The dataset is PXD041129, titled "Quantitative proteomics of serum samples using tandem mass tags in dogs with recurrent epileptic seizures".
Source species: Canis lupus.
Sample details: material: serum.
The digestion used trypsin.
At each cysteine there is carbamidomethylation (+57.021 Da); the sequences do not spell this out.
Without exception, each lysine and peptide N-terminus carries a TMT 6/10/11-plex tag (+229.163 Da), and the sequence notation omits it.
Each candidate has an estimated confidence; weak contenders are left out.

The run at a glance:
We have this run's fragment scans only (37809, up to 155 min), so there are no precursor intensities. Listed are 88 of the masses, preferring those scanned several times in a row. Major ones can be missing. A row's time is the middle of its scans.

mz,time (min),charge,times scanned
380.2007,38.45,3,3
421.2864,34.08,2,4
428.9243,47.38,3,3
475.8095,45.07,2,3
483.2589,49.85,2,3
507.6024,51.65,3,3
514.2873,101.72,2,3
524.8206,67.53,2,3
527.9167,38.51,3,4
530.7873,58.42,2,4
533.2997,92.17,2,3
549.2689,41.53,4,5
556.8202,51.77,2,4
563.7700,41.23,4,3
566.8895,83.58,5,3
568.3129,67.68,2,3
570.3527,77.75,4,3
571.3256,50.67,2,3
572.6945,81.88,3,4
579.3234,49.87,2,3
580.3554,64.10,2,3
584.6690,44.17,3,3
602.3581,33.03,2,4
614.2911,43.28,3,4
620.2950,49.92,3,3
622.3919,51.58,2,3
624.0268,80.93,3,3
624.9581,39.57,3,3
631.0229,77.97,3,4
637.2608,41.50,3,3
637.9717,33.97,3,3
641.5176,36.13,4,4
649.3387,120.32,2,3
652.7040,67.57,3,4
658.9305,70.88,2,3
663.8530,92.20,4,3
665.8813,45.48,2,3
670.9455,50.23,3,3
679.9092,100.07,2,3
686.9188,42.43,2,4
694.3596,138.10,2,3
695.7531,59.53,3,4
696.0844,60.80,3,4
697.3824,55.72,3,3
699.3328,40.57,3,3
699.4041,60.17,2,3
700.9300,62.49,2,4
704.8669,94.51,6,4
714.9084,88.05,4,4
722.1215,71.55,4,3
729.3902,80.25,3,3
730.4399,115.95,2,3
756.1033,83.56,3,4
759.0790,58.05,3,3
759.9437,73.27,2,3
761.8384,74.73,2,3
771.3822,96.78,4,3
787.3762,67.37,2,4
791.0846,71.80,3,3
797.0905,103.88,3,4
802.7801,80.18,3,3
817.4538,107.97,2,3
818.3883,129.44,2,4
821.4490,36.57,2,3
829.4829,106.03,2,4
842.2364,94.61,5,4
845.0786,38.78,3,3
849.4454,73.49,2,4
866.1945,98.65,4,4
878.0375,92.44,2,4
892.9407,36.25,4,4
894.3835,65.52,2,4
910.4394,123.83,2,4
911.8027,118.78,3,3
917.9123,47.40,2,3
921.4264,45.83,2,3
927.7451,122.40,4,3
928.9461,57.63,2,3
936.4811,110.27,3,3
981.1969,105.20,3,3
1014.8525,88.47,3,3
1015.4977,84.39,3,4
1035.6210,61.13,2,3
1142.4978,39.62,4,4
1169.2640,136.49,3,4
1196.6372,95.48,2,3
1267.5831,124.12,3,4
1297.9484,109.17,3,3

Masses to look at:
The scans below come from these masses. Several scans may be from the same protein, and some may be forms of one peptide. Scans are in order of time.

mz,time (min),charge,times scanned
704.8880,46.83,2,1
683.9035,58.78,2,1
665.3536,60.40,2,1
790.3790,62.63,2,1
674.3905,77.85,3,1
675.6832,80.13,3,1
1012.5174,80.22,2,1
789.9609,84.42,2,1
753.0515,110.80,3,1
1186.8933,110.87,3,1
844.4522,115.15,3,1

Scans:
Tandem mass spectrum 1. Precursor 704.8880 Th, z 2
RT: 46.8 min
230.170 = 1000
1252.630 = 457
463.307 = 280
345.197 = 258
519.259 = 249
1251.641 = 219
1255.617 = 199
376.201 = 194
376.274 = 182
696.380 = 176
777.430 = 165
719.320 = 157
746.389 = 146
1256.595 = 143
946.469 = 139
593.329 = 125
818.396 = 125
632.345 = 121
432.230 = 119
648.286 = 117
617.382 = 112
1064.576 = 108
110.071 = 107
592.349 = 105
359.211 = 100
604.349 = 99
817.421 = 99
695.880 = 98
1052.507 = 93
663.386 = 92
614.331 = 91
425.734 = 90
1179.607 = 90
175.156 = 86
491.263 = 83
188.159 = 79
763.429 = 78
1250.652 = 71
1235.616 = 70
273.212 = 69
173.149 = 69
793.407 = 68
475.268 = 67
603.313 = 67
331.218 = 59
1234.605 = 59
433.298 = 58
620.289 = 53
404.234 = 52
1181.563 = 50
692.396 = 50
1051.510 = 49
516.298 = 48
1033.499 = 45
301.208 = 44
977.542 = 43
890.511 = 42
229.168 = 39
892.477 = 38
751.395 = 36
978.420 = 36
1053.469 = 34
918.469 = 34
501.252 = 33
Interpreted peaks: 230.170 = intact tag | 345.197 = b1 | 376.274 = y1 | 404.234 = a2 | 432.230 = b2 | 463.307 = y2 | 491.263 = a3 | 501.252 = b3-H2O | 519.259 = b3 | 592.349 = y3 | 604.349 = a4 | 614.331 = b4-H2O | 632.345 = b4 | 663.386 = y4 | 695.880 = prec-H2O^2+ | 696.380 = prec-NH3^2+ | 746.389 = b5 | 777.430 = y5 | 817.421 = b6 | 890.511 = y6 | 918.469 = a7 | 946.469 = b7 | 977.542 = y7 | 1033.499 = b8 | 1064.576 = y8
Best hit: DSSINAESK
Probability: 99%
From: Complement component C9 (C9, A0A8C0SMY1)

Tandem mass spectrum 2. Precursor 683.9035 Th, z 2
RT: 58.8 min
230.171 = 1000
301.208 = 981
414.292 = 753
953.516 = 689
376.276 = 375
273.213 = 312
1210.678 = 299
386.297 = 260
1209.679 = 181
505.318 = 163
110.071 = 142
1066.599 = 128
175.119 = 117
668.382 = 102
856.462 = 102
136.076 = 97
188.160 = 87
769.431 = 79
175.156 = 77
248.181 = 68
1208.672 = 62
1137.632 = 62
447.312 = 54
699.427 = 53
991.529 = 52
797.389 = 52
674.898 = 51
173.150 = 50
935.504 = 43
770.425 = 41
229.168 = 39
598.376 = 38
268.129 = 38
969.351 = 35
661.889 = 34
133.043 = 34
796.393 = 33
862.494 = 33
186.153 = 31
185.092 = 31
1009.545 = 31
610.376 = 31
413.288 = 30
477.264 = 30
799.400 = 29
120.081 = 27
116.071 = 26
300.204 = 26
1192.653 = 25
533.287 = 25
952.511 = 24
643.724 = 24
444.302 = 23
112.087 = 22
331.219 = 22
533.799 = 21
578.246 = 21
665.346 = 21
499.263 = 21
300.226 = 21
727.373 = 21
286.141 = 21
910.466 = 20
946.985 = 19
Interpreted peaks: 136.076 = Y immonium | 185.092 = int PS | 230.171 = intact tag | 268.129 = int PST-H2O | 273.213 = a1 | 286.141 = int PST | 301.208 = b1 | 376.276 = y1 | 386.297 = a2 | 414.292 = b2 | 477.264 = y6^2+ | 505.318 = y2 | 533.799 = y7^2+ | 578.246 = int PSTYE | 598.376 = b4 | 668.382 = y3 | 674.898 = prec-H2O^2+ | 699.427 = b5 | 769.431 = y4 | 856.462 = y5 | 862.494 = b6 | 935.504 = y6-H2O | 953.516 = y6 | 991.529 = b7 | 1066.599 = y7
Best hit: ALPSTYEK
Probability: 99%
From: Complement component C9 (C9, A0A8C0SMY1)

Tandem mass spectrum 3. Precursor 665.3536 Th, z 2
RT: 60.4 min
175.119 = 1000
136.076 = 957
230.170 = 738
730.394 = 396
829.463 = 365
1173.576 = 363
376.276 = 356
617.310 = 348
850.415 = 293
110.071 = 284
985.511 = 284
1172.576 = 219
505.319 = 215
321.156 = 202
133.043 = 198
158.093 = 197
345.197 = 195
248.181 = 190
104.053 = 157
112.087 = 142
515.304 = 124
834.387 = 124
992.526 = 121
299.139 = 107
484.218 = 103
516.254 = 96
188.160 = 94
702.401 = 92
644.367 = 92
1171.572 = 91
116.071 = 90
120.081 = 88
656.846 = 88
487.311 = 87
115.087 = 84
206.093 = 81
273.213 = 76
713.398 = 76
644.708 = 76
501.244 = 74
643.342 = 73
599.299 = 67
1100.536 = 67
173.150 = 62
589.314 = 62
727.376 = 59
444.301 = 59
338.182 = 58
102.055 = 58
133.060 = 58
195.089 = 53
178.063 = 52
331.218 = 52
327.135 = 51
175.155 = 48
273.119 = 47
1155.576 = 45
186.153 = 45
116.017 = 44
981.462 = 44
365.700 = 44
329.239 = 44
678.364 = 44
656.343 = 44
Interpreted peaks: 112.087 = R-NH3 immonium | 136.076 = Y immonium | 158.093 = y1-NH3 | 175.119 = y1 | 230.170 = intact tag | 273.119 = int GNT | 299.139 = int YY-CO | 321.156 = y2-NH3 | 327.135 = int YY | 338.182 = y2 | 345.197 = b1 | 484.218 = y3-NH3 | 501.244 = y3 | 589.314 = a4 | 599.299 = b4-H2O | 617.310 = b4 | 656.343 = prec-H2O^2+ | 656.846 = prec-NH3^2+ | 702.401 = a5 | 713.398 = y5 | 730.394 = b5 | 829.463 = b6 | 985.511 = y8 | 992.526 = b7
Best hit: DGNTLVYYR
Probability: 99%
From: Complement component C9 (C9, A0A8C0SMY1)

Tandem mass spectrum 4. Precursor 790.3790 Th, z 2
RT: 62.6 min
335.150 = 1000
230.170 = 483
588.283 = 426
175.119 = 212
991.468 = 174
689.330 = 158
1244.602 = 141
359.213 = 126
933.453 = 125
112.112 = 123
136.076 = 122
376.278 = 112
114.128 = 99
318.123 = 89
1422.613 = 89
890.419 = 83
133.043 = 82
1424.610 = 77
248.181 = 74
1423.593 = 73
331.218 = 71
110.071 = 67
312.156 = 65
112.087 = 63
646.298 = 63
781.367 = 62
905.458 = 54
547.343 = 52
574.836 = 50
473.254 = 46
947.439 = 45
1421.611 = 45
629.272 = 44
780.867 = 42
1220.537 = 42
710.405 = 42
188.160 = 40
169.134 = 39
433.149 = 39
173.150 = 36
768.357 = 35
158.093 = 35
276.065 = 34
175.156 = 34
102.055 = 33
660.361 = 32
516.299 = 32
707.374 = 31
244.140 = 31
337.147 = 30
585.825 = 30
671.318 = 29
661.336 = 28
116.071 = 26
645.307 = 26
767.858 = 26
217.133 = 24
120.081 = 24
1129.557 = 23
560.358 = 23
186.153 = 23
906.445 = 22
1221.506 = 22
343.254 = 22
Interpreted peaks: 102.055 = E immonium | 112.087 = R-NH3 immonium | 120.081 = F immonium | 133.043 = C(cam) immonium | 158.093 = y1-NH3 | 175.119 = y1 | 230.170 = intact tag | 276.065 = int DC | 312.156 = int PVD | 318.123 = y2-NH3 | 331.218 = a1 | 335.150 = y2 | 359.213 = b1 | 433.149 = y3-NH3 | 473.254 = b2 | 588.283 = b3 | 629.272 = y5-NH3 | 646.298 = y5 | 661.336 = a4 | 671.318 = b4-H2O | 689.330 = b4 | 780.867 = prec-H2O^2+ | 781.367 = prec-NH3^2+ | 890.419 = y7 | 905.458 = a6 | 933.453 = b6 | 991.468 = y8 | 1220.537 = y10 | 1244.602 = b9
Best hit: ENDTPFPVDCR isolated at M+1
Probability: 99%
From: Complement component C9 (C9, A0A8C0SMY1)

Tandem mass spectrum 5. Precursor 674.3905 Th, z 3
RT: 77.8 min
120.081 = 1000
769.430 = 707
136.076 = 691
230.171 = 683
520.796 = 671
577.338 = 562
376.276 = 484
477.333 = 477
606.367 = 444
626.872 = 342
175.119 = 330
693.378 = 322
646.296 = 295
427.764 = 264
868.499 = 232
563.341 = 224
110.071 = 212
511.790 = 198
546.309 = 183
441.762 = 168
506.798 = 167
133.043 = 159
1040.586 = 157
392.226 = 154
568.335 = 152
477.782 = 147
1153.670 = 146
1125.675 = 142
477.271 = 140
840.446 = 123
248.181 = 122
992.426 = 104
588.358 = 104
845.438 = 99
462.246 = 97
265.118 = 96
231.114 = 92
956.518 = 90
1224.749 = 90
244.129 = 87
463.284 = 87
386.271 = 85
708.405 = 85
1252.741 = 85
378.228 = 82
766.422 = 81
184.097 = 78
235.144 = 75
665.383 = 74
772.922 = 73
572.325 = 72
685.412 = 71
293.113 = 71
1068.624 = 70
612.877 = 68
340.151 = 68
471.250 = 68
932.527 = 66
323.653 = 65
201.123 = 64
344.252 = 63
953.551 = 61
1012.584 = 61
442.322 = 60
Interpreted peaks: 136.076 = Y immonium | 201.123 = int SL | 230.171 = intact tag | 265.118 = int YE-CO | 293.113 = int YE | 376.276 = y1 | 386.271 = b1 | 392.226 = b4^2+ | 441.762 = b5^2+ | 511.790 = b7-H2O^2+ | 520.796 = b7^2+ | 568.335 = b8-H2O^2+ | 577.338 = b8^2+ | 588.358 = y3-H2O | 606.367 = y3 | 626.872 = b9^2+ | 708.405 = b10^2+ | 766.422 = b4-NH3 | 769.430 = y4 | 772.922 = b11^2+ | 868.499 = y5 | 953.551 = b6 | 1012.584 = a7 | 1040.586 = b7 | 1068.624 = y7 | 1125.675 = a8 | 1153.670 = b8 | 1224.749 = a9 | 1252.741 = b9
Best hit: RPWNVASLVYETK
Probability: 99%
From: Complement component C9 (C9, A0A8C0SMY1)

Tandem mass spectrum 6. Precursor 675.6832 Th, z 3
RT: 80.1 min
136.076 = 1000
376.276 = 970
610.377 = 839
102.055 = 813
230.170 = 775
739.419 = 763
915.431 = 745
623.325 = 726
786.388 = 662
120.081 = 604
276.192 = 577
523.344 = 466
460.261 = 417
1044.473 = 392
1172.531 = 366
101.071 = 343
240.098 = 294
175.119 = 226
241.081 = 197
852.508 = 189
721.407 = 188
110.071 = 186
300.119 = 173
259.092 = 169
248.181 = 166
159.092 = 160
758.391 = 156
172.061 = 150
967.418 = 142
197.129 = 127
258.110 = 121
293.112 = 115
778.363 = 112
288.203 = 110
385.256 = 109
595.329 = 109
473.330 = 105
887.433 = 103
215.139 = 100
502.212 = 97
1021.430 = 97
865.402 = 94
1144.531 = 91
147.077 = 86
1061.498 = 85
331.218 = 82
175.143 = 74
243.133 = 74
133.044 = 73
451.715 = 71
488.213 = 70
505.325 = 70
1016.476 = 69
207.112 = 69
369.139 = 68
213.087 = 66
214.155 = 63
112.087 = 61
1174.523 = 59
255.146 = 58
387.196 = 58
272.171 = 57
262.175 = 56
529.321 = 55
Interpreted peaks: 101.071 = Q immonium | 102.055 = E immonium | 120.081 = F immonium | 136.076 = Y immonium | 215.139 = int IE-CO | 230.170 = intact tag | 240.098 = int EQ-H2O | 241.081 = int EE-H2O | 243.133 = int IE | 258.110 = int EQ | 259.092 = int EE | 262.175 = y2^2+ | 293.112 = int EY | 331.218 = b1 | 376.276 = y1 | 460.261 = b2 | 523.344 = y2 | 595.329 = a3 | 610.377 = y3 | 623.325 = b3 | 721.407 = y4-H2O | 739.419 = y4 | 758.391 = a4 | 786.388 = b4 | 852.508 = y5 | 887.433 = a5 | 915.431 = b5 | 1016.476 = a6 | 1044.473 = b6 | 1144.531 = a7 | 1172.531 = b7
Best hit: TEYYEEQIESFK isolated at M+1
Probability: 99%
From: Complement component C9 (C9, A0A8C0SMY1)

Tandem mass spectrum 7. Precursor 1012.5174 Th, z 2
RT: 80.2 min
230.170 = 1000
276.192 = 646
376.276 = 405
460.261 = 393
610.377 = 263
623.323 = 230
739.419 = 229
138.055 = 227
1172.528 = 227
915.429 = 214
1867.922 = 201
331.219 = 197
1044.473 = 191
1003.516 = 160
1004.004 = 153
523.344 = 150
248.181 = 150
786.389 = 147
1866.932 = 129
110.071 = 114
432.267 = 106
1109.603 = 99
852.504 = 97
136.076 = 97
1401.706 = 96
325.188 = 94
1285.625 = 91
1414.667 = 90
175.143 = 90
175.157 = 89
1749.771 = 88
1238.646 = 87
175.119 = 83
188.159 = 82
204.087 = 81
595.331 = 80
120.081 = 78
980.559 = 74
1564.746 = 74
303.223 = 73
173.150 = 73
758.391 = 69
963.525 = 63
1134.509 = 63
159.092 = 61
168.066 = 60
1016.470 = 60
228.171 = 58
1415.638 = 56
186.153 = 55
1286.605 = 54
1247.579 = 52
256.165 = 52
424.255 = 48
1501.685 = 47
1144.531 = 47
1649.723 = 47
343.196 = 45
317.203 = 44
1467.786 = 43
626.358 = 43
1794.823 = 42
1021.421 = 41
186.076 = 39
Interpreted peaks: 120.081 = F immonium | 136.076 = Y immonium | 230.170 = intact tag | 303.223 = a1 | 331.219 = b1 | 376.276 = y1 | 432.267 = a2 | 460.261 = b2 | 523.344 = y2 | 595.331 = a3 | 610.377 = y3 | 623.323 = b3 | 739.419 = y4 | 758.391 = a4 | 786.389 = b4 | 852.504 = y5 | 915.429 = b5 | 963.525 = y6-NH3 | 980.559 = y6 | 1003.516 = prec-H2O^2+ | 1004.004 = prec-NH3^2+ | 1016.470 = a6 | 1044.473 = b6 | 1109.603 = y7 | 1144.531 = a7 | 1172.528 = b7 | 1238.646 = y8 | 1285.625 = b8 | 1401.706 = y9 | 1414.667 = b9 | 1501.685 = b10
Best hit: TEYYEEQIESFK
Probability: 99%
From: Complement component C9 (C9, A0A8C0SMY1)

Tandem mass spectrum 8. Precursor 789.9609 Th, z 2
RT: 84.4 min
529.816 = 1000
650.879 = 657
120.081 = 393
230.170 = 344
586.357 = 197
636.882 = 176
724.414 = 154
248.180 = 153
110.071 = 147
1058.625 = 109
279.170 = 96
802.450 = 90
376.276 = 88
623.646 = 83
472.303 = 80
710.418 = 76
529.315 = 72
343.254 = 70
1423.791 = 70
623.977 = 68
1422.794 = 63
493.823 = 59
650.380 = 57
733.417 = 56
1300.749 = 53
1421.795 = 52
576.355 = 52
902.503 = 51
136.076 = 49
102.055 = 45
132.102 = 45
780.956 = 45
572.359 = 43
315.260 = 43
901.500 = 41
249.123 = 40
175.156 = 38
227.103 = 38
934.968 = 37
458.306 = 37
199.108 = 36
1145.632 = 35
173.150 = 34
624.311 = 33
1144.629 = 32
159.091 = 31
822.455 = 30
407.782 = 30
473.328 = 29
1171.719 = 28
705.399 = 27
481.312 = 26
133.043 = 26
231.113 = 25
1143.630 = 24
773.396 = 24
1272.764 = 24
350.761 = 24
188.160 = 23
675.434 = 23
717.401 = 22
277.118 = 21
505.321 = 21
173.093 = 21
Interpreted peaks: 102.055 = E immonium | 120.081 = F immonium | 132.102 = y1 | 230.170 = intact tag | 249.123 = int EF-CO | 277.118 = int EF | 279.170 = y2 | 315.260 = a1 | 343.254 = b1 | 472.303 = b4^2+ | 529.816 = b5^2+ | 586.357 = b6^2+ | 650.879 = b7^2+ | 724.414 = b8^2+ | 780.956 = prec-H2O^2+ | 1058.625 = b5 | 1171.719 = b6 | 1272.764 = a7 | 1300.749 = b7
Best hit: LKNEDLEFL
Probability: 99%
From: Complement factor B (CFB, A0A8I3NLH3)

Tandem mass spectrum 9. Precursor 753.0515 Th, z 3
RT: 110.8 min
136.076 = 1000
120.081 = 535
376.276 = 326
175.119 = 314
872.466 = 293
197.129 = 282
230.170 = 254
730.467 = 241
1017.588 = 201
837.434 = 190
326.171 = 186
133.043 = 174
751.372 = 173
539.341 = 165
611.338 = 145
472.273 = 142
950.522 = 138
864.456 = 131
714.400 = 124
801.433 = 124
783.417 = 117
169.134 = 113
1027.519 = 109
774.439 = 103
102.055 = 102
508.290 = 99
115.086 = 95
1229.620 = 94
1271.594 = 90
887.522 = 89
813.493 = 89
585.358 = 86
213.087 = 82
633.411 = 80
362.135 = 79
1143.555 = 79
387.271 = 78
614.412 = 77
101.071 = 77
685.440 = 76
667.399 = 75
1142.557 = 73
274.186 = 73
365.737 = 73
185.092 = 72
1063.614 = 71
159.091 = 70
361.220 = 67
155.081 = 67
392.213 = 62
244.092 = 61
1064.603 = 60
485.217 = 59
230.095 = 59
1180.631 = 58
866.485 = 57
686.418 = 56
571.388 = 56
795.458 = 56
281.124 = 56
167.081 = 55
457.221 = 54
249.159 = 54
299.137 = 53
Interpreted peaks: 101.071 = Q immonium | 102.055 = E immonium | 120.081 = F immonium | 136.076 = Y immonium | 175.119 = y1 | 230.170 = intact tag | 244.092 = int NE | 274.186 = y2 | 361.220 = y3 | 472.273 = b2 | 508.290 = y4 | 585.358 = b3 | 714.400 = b4 | 751.372 = y6 | 783.417 = b5-H2O | 801.433 = b5 | 864.456 = y7 | 872.466 = b6 | 1027.519 = y8 | 1142.557 = y9 | 1143.555 = y9 13C | 1229.620 = b9 | 1271.594 = y10
Best hit: QNLESAIEDYINEFSVR isolated at M+1
Probability: 99%
From: Complement component C9 (C9, A0A8C0SMY1)

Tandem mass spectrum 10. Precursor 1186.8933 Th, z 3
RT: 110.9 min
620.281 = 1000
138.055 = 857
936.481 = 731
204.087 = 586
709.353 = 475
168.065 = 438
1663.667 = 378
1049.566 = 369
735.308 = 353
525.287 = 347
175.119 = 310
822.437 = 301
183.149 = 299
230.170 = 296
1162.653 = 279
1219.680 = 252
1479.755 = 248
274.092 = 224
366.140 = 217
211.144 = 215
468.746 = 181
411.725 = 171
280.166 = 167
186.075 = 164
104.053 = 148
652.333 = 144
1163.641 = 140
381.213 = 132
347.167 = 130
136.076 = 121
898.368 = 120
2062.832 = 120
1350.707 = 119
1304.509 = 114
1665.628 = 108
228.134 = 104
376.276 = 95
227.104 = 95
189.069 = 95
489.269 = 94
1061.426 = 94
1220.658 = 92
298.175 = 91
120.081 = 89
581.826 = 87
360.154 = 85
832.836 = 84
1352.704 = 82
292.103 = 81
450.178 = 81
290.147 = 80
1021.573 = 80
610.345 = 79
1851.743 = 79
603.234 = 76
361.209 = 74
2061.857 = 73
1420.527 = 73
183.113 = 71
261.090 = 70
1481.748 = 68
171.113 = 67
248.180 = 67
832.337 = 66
Interpreted peaks: 104.053 = M immonium | 120.081 = F immonium | 136.076 = Y immonium | 171.113 = int GI | 175.119 = y1 | 183.149 = int PL-CO | 211.144 = int PL | 227.104 = int EP | 228.134 = int IN | 230.170 = intact tag | 280.166 = int PLS-H2O | 290.147 = y2 | 298.175 = int PLS | 360.154 = int PFD | 361.209 = b1 | 450.178 = y3 | 489.269 = b3 | 620.281 = y5 | 652.333 = b4 | 709.353 = b5 | 735.308 = y6 | 822.437 = b6 | 832.337 = y13^2+ | 832.836 = y13^2+ 13C | 898.368 = y7 | 936.481 = b7 | 1021.573 = a8 | 1049.566 = b8 | 1061.426 = y8 | 1162.653 = b9 | 1219.680 = b10 | 1304.509 = y10 | 1663.667 = y13 | 1851.743 = y15
Best hit: MAGYGINILGM[Oxidation]EPLSTPFDNEYYN[Deamidated]GLCDR isolated at M+2
Probability: 90%
From: Complement component C9 (C9, A0A8C0SMY1)

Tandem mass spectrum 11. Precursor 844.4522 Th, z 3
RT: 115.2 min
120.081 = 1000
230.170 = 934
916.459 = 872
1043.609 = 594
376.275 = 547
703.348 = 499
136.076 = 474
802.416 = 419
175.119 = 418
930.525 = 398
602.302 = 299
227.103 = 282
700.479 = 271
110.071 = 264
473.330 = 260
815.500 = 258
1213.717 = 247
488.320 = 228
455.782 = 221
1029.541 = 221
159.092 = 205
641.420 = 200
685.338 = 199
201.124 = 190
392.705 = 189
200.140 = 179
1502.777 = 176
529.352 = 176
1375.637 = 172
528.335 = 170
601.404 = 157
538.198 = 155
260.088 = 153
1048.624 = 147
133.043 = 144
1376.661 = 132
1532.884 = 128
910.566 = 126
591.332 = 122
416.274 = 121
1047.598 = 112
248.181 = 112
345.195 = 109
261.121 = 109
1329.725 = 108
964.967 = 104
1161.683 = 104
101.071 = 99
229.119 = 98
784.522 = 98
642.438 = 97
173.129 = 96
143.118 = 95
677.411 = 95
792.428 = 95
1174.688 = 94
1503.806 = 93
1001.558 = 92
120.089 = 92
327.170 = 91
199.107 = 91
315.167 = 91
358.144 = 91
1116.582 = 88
Interpreted peaks: 175.119 = y1 | 230.170 = intact tag | 260.088 = int SDG | 315.167 = int TVN | 488.320 = y4 | 601.404 = y5 | 602.302 = b4 | 685.338 = b5-H2O | 700.479 = y6 | 703.348 = b5 | 802.416 = b6 | 815.500 = y7 | 916.459 = b7 | 930.525 = y8 | 1029.541 = b8 | 1043.609 = y9 | 1116.582 = b9 | 1213.717 = y11
Best hit: GEGETVNISSDGIIDDVISLIR
Probability: 99%
From: Complement component C9 (C9, A0A8C0SMY1)

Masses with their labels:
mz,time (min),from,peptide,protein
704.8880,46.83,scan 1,DSSINAESK,Complement component C9 (A0A8C0SMY1)
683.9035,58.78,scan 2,ALPSTYEK,Complement component C9 (A0A8C0SMY1)
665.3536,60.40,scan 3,DGNTLVYYR,Complement component C9 (A0A8C0SMY1)
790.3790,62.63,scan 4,ENDTPFPVDCR isolated at M+1,Complement component C9 (A0A8C0SMY1)
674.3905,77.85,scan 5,RPWNVASLVYETK,Complement component C9 (A0A8C0SMY1)
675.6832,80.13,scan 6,TEYYEEQIESFK isolated at M+1,Complement component C9 (A0A8C0SMY1)
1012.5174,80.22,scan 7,TEYYEEQIESFK,Complement component C9 (A0A8C0SMY1)
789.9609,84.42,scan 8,LKNEDLEFL,CFB
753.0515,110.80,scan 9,QNLESAIEDYINEFSVR isolated at M+1,Complement component C9 (A0A8C0SMY1)
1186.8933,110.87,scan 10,MAGYGINILGM[Oxidation]EPLSTPFDNEYYN[Deamidated]GLCDR isolated at M+2,Complement component C9 (A0A8C0SMY1)
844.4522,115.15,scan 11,GEGETVNISSDGIIDDVISLIR,Complement component C9 (A0A8C0SMY1)

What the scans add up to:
- Scans 1, 2, 3, 4, 5, 6, 7, 9, 10 and 11: 9 peptides of Complement component C9 (C9, A0A8C0SMY1). These scans cover residues 34-44, 156-184, 187-208, 215-226, 265-273, 329-336, 412-433 and 496-512 of its 568 residues.